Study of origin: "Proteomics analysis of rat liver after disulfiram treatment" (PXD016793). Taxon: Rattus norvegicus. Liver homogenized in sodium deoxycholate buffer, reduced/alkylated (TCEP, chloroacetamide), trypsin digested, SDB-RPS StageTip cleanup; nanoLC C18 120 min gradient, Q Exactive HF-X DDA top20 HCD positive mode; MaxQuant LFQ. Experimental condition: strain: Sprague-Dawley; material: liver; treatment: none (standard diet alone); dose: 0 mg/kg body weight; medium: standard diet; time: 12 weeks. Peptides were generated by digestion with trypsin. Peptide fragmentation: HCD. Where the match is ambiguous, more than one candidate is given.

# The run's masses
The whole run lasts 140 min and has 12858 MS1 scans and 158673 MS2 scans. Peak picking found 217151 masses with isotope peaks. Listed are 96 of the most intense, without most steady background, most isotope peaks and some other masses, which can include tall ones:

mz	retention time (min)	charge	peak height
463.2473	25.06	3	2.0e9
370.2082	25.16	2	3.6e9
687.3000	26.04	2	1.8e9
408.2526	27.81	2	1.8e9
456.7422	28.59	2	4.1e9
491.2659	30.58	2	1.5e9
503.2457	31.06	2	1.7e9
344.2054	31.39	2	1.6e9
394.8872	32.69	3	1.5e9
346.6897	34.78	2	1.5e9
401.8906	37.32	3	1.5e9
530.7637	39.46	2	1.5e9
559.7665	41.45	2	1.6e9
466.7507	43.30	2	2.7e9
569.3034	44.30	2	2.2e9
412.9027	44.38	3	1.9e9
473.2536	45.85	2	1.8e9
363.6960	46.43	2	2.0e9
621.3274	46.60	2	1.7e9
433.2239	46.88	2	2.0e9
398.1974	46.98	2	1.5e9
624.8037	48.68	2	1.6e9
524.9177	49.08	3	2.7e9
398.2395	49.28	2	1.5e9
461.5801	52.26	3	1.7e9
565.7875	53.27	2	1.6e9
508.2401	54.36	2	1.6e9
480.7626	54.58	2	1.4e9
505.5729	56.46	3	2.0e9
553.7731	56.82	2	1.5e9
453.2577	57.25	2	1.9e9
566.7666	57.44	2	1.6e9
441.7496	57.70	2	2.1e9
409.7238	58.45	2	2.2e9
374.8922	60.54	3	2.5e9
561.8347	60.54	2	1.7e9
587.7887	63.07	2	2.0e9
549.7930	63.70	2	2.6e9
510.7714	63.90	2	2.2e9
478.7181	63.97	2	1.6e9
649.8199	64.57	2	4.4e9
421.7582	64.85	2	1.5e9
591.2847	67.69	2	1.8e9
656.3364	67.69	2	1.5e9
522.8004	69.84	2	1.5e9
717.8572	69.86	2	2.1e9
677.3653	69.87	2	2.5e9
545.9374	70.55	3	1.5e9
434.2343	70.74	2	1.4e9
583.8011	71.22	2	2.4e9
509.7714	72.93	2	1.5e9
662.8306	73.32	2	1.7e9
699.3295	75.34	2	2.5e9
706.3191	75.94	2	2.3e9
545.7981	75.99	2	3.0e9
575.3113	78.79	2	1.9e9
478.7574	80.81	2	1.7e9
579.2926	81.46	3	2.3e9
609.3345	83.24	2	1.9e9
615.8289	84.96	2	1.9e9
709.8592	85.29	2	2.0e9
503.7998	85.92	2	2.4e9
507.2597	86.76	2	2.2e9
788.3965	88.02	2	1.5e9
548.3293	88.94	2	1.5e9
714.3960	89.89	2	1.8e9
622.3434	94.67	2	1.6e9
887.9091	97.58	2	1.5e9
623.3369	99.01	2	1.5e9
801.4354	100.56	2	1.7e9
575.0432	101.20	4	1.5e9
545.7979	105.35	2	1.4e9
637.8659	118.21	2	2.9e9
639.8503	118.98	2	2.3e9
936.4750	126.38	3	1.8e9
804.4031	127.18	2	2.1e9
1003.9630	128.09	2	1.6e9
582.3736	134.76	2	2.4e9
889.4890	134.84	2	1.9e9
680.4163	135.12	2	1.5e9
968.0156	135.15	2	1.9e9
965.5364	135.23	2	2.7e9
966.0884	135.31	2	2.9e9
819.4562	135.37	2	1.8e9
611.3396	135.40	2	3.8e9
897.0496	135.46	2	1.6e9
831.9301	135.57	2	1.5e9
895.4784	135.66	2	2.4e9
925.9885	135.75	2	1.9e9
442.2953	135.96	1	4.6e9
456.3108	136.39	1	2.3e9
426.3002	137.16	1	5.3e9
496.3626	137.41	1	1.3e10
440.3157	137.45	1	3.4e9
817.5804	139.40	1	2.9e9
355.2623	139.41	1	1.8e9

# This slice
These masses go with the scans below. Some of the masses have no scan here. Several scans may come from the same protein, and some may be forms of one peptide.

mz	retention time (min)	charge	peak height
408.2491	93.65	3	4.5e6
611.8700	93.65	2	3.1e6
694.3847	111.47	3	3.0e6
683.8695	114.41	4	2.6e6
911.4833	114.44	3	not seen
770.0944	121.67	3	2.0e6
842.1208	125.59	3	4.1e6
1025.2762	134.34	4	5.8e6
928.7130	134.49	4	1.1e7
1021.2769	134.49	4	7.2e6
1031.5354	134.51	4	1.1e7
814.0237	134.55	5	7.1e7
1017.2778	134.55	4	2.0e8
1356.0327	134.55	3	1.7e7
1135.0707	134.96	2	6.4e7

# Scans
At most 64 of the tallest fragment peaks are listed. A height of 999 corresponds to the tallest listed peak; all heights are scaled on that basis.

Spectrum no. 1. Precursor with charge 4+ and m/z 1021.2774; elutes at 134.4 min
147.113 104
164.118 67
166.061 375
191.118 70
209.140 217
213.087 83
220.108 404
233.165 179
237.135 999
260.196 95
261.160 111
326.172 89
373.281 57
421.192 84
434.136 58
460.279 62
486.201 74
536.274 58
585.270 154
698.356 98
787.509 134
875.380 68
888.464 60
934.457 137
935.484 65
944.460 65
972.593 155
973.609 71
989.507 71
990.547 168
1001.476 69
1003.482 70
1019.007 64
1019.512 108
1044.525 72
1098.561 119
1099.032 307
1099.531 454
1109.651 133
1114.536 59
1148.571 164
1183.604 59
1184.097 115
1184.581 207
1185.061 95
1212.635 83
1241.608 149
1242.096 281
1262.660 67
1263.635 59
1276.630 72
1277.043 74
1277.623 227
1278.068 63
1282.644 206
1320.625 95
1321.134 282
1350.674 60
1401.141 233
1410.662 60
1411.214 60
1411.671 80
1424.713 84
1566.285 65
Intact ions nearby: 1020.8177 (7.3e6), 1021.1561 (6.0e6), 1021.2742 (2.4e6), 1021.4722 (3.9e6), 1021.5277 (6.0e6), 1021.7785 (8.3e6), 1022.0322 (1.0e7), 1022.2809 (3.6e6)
Peptide call: VHPDLC[Carbamidomethyl]VIW[Oxidation]VDAHTDINTPLTTSSGNLHGQPVAFLLK (unlikely); VHP[Oxidation]DLC[Carbamidomethyl]VIWVDAHTDINTPLTTSSGNLHGQPVAFLLK (unlikely)
Identified fragments (best match):
- y1, 147.113
- a2, 209.140
- b2, 237.135
- y2, 260.196
- internal PDL, 326.172
- y3, 373.281
- internal PDLC[Carbamidomethyl], 486.201
- internal PDLC[Carbamidomethyl]V, 585.270
- internal PDLC[Carbamidomethyl]VI, 698.356
- y7, 787.509
- b16++, 944.460
- y9, 972.593
- y19++, 990.547
- b17++, 1001.476
- y10, 1109.651
- b20-NH3++, 1148.571
- y24++, 1262.660
- y35+++, 1282.644
- b11, 1350.674
- y29-NH3++, 1566.285

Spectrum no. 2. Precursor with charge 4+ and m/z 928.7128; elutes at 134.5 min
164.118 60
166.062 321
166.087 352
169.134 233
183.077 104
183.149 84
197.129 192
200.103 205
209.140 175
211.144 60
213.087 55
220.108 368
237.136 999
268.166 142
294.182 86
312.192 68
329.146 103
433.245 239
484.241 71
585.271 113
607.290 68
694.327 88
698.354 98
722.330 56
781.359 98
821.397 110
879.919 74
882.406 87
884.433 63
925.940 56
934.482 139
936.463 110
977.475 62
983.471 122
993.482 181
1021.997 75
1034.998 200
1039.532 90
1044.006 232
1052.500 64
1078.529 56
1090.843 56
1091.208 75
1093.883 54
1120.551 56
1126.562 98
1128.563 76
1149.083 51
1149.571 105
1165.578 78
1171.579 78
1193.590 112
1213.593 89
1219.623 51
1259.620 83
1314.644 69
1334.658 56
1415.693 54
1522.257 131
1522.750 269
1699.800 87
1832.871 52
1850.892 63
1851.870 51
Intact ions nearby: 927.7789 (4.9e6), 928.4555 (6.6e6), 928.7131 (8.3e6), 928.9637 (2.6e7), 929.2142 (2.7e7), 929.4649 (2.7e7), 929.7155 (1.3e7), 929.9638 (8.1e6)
Peptide call: VHPDLC[Carbamidomethyl]VIWVDAHTDINTPLTTSSGNLHGQPVAF (confident)
Identified fragments:
- y1, 166.087
- internal PV-CO, 169.134
- internal PL-CO, 183.149
- internal PV, 197.129
- a2, 209.140
- internal PL, 211.144
- internal PD, 213.087
- b2, 237.136
- internal PVA, 268.166
- internal TPL-H2O, 294.182
- internal TPL, 312.192
- y4, 433.245
- internal PDLC[Carbamidomethyl]V, 585.271
- internal PDLC[Carbamidomethyl]VI, 698.354
- b6, 722.330
- b7, 821.397
- b15++, 879.919
- b8, 934.482
- b16++, 936.463
- b17++, 993.482
- y10, 1039.532
- b18++, 1044.006
- b30+++, 1093.883
- b9, 1120.551
- y11, 1126.562
- b20++, 1149.083
- y12, 1213.593
- b10, 1219.623
- y13, 1314.644
- b11, 1334.658
- y14, 1415.693

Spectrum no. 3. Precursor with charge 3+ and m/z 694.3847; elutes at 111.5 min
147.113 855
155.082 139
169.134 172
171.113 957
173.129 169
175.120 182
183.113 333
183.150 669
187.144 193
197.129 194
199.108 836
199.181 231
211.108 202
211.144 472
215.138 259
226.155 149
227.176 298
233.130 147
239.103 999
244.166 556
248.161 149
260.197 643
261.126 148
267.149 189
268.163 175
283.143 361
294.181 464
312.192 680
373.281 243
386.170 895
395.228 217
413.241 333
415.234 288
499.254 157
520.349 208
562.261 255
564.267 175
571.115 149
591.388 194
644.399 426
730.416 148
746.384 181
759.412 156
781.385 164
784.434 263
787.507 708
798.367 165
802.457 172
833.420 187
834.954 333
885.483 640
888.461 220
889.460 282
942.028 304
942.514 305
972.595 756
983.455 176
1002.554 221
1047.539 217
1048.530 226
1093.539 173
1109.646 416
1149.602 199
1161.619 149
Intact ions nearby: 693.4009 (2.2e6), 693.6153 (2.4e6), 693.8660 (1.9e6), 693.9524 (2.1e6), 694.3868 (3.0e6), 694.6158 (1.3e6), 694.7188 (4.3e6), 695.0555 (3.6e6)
Peptide call: TPLTTSSGNLHGQPVAFLLK (confident)
Identified fragments:
- y1, 147.113
- internal PV-CO, 169.134
- a2, 171.113
- internal PL-CO, 183.150
- y3++, 187.144
- internal PV, 197.129
- b2, 199.108
- internal LL-CO, 199.181
- internal PL, 211.144
- internal LT, 215.138
- internal LL, 227.176
- y2, 260.197
- b3-H2O, 294.181
- b3, 312.192
- y3, 373.281
- b4-H2O, 395.228
- b4, 413.241
- internal PVAF, 415.234
- y4, 520.349
- y5, 591.388
- y15++, 784.434
- y7, 787.507
- y16++, 834.954
- y17++, 885.483
- y18++, 942.028
- y9, 972.595
- y10, 1109.646

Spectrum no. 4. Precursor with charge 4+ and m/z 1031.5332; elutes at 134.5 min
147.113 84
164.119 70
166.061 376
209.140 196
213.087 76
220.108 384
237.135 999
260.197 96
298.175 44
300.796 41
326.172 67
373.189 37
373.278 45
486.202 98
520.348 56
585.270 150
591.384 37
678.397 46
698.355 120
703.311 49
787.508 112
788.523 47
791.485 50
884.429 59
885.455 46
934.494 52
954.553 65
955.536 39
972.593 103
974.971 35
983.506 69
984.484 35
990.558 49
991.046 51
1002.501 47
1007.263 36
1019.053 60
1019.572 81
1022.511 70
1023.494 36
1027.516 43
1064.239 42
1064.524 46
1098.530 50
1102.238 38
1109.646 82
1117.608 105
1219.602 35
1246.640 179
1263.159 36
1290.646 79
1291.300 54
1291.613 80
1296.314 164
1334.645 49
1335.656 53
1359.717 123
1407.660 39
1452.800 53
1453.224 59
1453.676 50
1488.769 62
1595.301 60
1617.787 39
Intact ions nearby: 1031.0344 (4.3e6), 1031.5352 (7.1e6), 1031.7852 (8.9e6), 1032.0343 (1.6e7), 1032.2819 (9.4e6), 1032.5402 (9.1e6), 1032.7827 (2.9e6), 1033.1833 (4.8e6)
Peptide call: VHPDLC[Carbamidomethyl]VIWVDAH[Carbamidomethyl]TDINTPLTTSSGNLHGQPVAFLLK (unlikely)
Identified fragments:
- y1, 147.113
- a2, 209.140
- internal PD, 213.087
- b2, 237.135
- y2, 260.197
- internal PDL, 326.172
- internal LC[Carbamidomethyl]V, 373.189
- y3, 373.278
- internal PDLC[Carbamidomethyl], 486.202
- y4, 520.348
- internal PDLC[Carbamidomethyl]V, 585.270
- y5, 591.384
- internal PDLC[Carbamidomethyl]VI, 698.355
- y7, 787.508
- b8, 934.494
- y9, 972.593
- y19++, 990.558
- y10, 1109.646
- b21-NH3++, 1219.602
- y35+++, 1296.314
- b11, 1334.645
- b11 13C, 1335.656
- y25++, 1359.717
- y29++, 1595.301

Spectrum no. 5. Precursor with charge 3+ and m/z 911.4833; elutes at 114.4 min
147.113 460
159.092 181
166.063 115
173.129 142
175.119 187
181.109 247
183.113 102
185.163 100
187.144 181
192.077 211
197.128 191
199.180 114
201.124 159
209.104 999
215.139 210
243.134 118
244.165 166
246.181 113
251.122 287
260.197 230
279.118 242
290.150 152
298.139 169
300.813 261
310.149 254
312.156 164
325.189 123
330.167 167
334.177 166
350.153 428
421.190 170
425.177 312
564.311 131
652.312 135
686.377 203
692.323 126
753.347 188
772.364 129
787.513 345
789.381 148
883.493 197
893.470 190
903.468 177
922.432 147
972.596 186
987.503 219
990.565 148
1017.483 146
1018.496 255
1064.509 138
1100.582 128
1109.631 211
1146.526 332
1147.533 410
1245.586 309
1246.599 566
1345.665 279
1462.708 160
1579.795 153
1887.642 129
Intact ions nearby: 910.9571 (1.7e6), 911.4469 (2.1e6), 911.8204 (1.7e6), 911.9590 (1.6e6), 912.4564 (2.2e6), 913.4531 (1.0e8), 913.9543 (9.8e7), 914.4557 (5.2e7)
Relative to scan 3, the neutral mass is about 651.30 Da heavier. The peaks in common include that scan's y1, y2, y3++, y7, y9 and y10.
Peptide call: AHTDINTPLTTSSGNLHGQPVAFLLK (probable)
Identified fragments:
- y1, 147.113
- a2, 181.109
- y3++, 187.144
- b2, 209.104
- y2, 260.197
- b3, 310.149
- internal TDI-H2O, 312.156
- internal QPV, 325.189
- internal TDI, 330.167
- b4, 425.177
- b6, 652.312
- b7, 753.347
- y7, 787.513
- y9, 972.596
- y19++, 990.565
- y10, 1109.631

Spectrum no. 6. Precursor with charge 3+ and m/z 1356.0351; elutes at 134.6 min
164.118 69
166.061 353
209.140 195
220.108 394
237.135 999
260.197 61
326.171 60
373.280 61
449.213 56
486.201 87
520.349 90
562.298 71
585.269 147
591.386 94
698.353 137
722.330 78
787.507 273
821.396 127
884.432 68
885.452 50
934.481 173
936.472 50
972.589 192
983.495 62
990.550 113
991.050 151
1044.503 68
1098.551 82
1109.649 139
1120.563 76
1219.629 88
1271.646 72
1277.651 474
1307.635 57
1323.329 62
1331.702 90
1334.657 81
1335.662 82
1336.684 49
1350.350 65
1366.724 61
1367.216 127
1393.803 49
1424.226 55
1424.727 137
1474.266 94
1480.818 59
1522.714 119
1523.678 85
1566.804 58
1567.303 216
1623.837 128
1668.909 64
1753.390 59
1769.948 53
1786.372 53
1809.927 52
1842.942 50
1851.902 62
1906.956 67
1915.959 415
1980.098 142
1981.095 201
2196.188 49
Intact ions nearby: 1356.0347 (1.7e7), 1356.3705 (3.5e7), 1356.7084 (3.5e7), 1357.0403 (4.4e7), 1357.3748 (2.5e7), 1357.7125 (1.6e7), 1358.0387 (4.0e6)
Relative to scan 2, this peptide measures about 354.26 Da heavier. Shared peaks include that scan's b2, b6, b7, b8, b9, b10 and b11. Shifted by that mass: that scan's y1 to 520.349 (y4 here), y4 to 787.507 (y7 here), y10 to 1393.803 (y13 here), y11 to 1480.818 (y14 here), y13 to 1668.909 (y16 here).
Peptide call: VHPDLC[Carbamidomethyl]VIWVDAHTDINTPLTTSSGNLHGQPVAFLLK (confident)
Identified fragments:
- a2, 209.140
- b2, 237.135
- y2, 260.197
- internal PDL, 326.171
- y3, 373.280
- b4, 449.213
- internal PDLC[Carbamidomethyl], 486.201
- y4, 520.349
- b5, 562.298
- internal PDLC[Carbamidomethyl]V, 585.269
- y5, 591.386
- internal PDLC[Carbamidomethyl]VI, 698.353
- b6, 722.330
- y7, 787.507
- b7, 821.396
- b8, 934.481
- y9, 972.589
- y19++, 990.550
- y19++ 13C, 991.050
- y10, 1109.649
- b9, 1120.563
- b10, 1219.629
- b11, 1334.657
- b11 13C, 1335.662
- prec-NH3+++, 1350.350
- y26++, 1366.724
- y26++ 13C, 1367.216
- y13, 1393.803
- y27++, 1424.226
- y27++ 13C, 1424.727
- y14, 1480.818
- y29++, 1566.804
- y16, 1668.909
- y17, 1769.948
- y35-NH3++, 1906.956
- y19, 1980.098
- y19 13C, 1981.095

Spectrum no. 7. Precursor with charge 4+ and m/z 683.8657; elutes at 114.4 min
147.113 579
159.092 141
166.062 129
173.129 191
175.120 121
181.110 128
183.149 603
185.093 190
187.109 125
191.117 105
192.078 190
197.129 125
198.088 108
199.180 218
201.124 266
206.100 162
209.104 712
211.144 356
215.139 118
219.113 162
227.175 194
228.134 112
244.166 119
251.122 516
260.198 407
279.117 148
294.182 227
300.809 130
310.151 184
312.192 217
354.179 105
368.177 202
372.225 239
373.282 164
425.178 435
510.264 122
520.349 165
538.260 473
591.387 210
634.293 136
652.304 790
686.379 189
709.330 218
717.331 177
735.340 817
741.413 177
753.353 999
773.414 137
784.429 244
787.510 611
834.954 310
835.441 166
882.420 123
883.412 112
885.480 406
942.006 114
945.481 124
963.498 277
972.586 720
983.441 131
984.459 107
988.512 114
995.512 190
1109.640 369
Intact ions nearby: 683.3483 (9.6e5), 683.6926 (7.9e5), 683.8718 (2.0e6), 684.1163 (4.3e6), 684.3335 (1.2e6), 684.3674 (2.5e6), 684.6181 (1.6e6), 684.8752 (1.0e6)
Same neutral mass as scan 5, at another charge and at about the same time. The peaks in common include scan 5's b4, b6, b7, y1, y2, y7, y9 and y10.
Peptide call: AHTDINTPLTTSSGNLHGQPVAFLLK (confident)
Identified fragments:
- y1, 147.113
- a2, 181.110
- internal PL-CO, 183.149
- internal AF-CO, 191.117
- internal PV, 197.129
- internal LL-CO, 199.180
- b2, 209.104
- internal PL, 211.144
- internal LT, 215.139
- internal AF, 219.113
- internal LL, 227.175
- internal IN, 228.134
- y2, 260.198
- internal TPL-H2O, 294.182
- b3, 310.151
- internal TPL, 312.192
- b7-H2O++, 368.177
- y3, 373.282
- b4, 425.178
- a5, 510.264
- y4, 520.349
- b5, 538.260
- y5, 591.387
- b6-H2O, 634.293
- b6, 652.304
- b7-H2O, 735.340
- b7, 753.353
- y15++, 784.429
- y7, 787.510
- y16++, 834.954
- y17++, 885.480
- b9-H2O, 945.481
- b9, 963.498
- y9, 972.586
- y10, 1109.640

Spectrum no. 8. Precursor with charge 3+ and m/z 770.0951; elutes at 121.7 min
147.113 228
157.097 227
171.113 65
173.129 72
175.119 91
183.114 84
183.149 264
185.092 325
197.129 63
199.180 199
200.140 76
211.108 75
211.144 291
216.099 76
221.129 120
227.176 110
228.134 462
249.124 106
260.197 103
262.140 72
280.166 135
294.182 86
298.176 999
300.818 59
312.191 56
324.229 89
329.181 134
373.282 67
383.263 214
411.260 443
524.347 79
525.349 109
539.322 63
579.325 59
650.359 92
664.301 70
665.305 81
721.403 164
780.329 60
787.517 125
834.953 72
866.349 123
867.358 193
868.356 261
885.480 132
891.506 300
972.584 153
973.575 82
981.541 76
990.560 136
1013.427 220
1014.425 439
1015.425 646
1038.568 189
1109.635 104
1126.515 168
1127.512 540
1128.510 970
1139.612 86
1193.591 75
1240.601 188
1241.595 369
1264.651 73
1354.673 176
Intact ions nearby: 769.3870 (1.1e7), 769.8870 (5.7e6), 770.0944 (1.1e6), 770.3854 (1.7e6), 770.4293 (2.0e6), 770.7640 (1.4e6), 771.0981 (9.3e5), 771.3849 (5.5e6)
Compared with scan 3, this peptide measures about 227.13 Da heavier. Recurring here: scan 3's y1, y2, y3, y7, y9, y10, y16++ and y17++. Moved by the same mass: scan 3's b3 to 539.322 (b5 here).
Peptide call: INTPLTTSSGNLHGQPVAFLLK (probable)
Identified fragments:
- y1, 147.113
- a2, 200.140
- b2-NH3, 211.108
- b2, 228.134
- y2, 260.197
- b3, 329.181
- y3, 373.282
- b5, 539.322
- y7, 787.517
- y16++, 834.953
- y17++, 885.480
- y9, 972.584
- y19-H2O++, 981.541
- y19++, 990.560
- y10, 1109.635

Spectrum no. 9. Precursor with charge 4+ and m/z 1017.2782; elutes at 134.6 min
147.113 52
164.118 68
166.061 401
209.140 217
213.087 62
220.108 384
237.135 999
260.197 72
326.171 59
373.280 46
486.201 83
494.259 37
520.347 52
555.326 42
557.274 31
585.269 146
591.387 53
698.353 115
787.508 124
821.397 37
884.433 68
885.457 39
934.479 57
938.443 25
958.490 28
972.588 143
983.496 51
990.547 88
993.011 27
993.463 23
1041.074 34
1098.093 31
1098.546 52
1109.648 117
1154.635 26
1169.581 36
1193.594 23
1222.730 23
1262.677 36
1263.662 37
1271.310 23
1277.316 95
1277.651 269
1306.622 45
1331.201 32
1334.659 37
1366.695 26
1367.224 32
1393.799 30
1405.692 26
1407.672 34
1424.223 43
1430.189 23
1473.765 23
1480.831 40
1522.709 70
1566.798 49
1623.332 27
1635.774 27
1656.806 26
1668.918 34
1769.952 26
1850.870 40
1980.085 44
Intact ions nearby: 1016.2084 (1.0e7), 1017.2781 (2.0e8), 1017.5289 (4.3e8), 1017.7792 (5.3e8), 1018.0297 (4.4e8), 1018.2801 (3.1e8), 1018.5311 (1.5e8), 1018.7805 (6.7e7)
The same neutral mass as scan 6, at another charge and at about the same time. Recurring here: that scan's y13, y14, y16, y17, y19, y19++, y27++ and y29++.
Peptide call: VHPDLC[Carbamidomethyl]VIWVDAHTDINTPLTTSSGNLHGQPVAFLLK (confident)
Identified fragments:
- y1, 147.113
- a2, 209.140
- internal PD, 213.087
- b2, 237.135
- y2, 260.197
- internal PDL, 326.171
- y3, 373.280
- internal PDLC[Carbamidomethyl], 486.201
- y4, 520.347
- y10++, 555.326
- internal PDLC[Carbamidomethyl]V, 585.269
- y5, 591.387
- internal PDLC[Carbamidomethyl]VI, 698.353
- y7, 787.508
- b7, 821.397
- b8, 934.479
- y9, 972.588
- y19++, 990.547
- y20++, 1041.074
- y21++, 1098.093
- y10, 1109.648
- y22++, 1154.635
- y11, 1222.730
- y24++, 1262.677
- y35+++, 1277.316
- y35+++ 13C, 1277.651
- y25++, 1331.201
- b11, 1334.659
- y13, 1393.799
- b12, 1405.692
- y27++, 1424.223
- y28++, 1473.765
- y14, 1480.831
- y29++, 1566.798
- y30++, 1623.332
- y16, 1668.918
- y17, 1769.952
- y19, 1980.085

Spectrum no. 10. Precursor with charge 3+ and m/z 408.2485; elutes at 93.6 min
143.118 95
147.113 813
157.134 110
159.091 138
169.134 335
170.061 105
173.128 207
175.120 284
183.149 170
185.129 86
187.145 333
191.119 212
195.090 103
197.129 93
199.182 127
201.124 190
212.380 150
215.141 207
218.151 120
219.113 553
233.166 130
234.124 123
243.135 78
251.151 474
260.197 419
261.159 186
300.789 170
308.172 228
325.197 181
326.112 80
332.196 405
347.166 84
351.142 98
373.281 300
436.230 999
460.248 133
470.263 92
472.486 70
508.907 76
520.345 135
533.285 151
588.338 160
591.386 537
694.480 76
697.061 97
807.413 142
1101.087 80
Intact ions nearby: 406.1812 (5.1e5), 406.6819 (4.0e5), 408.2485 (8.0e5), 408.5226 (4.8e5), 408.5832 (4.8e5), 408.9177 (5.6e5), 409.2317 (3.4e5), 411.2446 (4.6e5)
Against scan 3, this peptide measures about 858.41 Da lighter. Recurring here: that scan's y1, y2, y3, y3++, y4 and y5.
Peptide call: LHGQPVAFLLK (confident)
Identified fragments:
- y1, 147.113
- internal PV-CO, 169.134
- y3++, 187.145
- internal AF-CO, 191.119
- internal HG, 195.090
- internal PV, 197.129
- internal AF, 219.113
- internal FL-CO, 233.166
- b2, 251.151
- y2, 260.197
- internal FL, 261.159
- b3, 308.172
- internal AFL, 332.196
- y3, 373.281
- b4, 436.230
- y4, 520.345
- b5, 533.285
- y5, 591.386

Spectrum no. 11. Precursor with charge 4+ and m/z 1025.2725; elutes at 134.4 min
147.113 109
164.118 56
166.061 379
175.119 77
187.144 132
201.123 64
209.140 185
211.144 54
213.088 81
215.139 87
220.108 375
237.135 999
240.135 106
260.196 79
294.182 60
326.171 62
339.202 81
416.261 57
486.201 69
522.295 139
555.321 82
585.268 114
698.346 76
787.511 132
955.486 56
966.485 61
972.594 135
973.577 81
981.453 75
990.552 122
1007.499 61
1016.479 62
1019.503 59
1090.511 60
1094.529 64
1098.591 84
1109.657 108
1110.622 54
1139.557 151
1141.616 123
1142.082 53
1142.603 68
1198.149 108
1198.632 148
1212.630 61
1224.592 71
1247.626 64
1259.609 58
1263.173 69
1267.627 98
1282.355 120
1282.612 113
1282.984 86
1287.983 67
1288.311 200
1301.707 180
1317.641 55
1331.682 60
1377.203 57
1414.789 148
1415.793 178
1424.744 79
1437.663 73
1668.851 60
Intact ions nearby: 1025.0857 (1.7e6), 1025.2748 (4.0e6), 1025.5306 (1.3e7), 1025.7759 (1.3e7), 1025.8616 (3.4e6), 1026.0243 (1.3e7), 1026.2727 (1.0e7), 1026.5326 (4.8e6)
Peptide call: no reliable match

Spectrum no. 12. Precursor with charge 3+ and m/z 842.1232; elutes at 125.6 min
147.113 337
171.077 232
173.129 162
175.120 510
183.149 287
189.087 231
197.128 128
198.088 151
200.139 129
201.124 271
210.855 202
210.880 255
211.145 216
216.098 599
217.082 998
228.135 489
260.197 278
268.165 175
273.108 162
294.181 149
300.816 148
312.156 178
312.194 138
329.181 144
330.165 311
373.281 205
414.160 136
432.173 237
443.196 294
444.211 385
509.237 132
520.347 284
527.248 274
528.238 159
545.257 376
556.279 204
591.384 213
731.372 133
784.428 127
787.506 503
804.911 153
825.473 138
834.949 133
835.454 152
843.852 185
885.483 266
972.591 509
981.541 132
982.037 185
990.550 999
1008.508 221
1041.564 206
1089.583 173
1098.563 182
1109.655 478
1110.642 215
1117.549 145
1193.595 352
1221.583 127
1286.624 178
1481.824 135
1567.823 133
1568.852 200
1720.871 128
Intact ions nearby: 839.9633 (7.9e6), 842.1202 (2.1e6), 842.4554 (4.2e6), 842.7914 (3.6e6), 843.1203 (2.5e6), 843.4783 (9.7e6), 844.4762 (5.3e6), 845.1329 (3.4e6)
Against scan 5, the neutral mass is about 208.08 Da lighter. The peaks in common include scan 5's y1, y2, y7, y9, y10 and y19++. Shifted by that mass: scan 5's b7 to 545.257 (b5 here).
Peptide call: TDINTPLTTSSGNLHGQPVAFLLK (confident)
Identified fragments:
- y1, 147.113
- internal PL-CO, 183.149
- a2, 189.087
- internal PV, 197.128
- internal NT-H2O, 198.088
- internal IN-CO, 200.139
- internal PL, 211.145
- internal NT, 216.098
- b2, 217.082
- internal IN, 228.135
- y2, 260.197
- internal PVA, 268.165
- internal TPL-H2O, 294.181
- b3-H2O, 312.156
- internal TPL, 312.194
- internal INT, 329.181
- b3, 330.165
- y3, 373.281
- b4, 444.211
- y4, 520.347
- b5-H2O, 527.248
- b5-NH3, 528.238
- b5, 545.257
- y5, 591.384
- y15++, 784.428
- y7, 787.506
- y16++, 834.949
- y16++ 13C, 835.454
- y17++, 885.483
- y9, 972.591
- y19-H2O++, 981.541
- y19-NH3++, 982.037
- y19++, 990.550
- y21-NH3++, 1089.583
- y10, 1109.655

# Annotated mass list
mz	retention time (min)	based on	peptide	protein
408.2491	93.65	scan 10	LHGQPVAFLLK	Arg1
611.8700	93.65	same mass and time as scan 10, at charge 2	LHGQPVAFLLK	Arg1
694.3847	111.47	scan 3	TPLTTSSGNLHGQPVAFLLK	Arg1
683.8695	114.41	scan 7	AHTDINTPLTTSSGNLHGQPVAFLLK	Arg1
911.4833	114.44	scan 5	AHTDINTPLTTSSGNLHGQPVAFLLK	Arg1
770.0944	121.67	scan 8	INTPLTTSSGNLHGQPVAFLLK	Arg1
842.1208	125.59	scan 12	TDINTPLTTSSGNLHGQPVAFLLK	Arg1
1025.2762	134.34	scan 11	unassigned	-
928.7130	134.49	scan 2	VHPDLC[Carbamidomethyl]VIWVDAHTDINTPLTTSSGNLHGQPVAF	Arg1
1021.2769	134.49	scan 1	VHPDLC[Carbamidomethyl]VIW[Oxidation]VDAHTDINTPLTTSSGNLHGQPVAFLLK (only a guess)	Arg1, if the peptide is right
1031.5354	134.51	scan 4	VHPDLC[Carbamidomethyl]VIWVDAH[Carbamidomethyl]TDINTPLTTSSGNLHGQPVAFLLK (only a guess)	Arg1, if the peptide is right
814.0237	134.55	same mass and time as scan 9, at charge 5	VHPDLC[Carbamidomethyl]VIWVDAHTDINTPLTTSSGNLHGQPVAFLLK	Arg1
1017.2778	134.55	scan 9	VHPDLC[Carbamidomethyl]VIWVDAHTDINTPLTTSSGNLHGQPVAFLLK	Arg1
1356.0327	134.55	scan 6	VHPDLC[Carbamidomethyl]VIWVDAHTDINTPLTTSSGNLHGQPVAFLLK	Arg1
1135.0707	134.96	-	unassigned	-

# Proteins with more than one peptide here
- Scans 2, 3, 5, 6, 7, 8, 9, 10 and 12: 7 peptides of Arginase-1 (Arg1, P07824). These scans cover residues 114-150 of its 323 residues. Scans 1 and 4 may belong here too.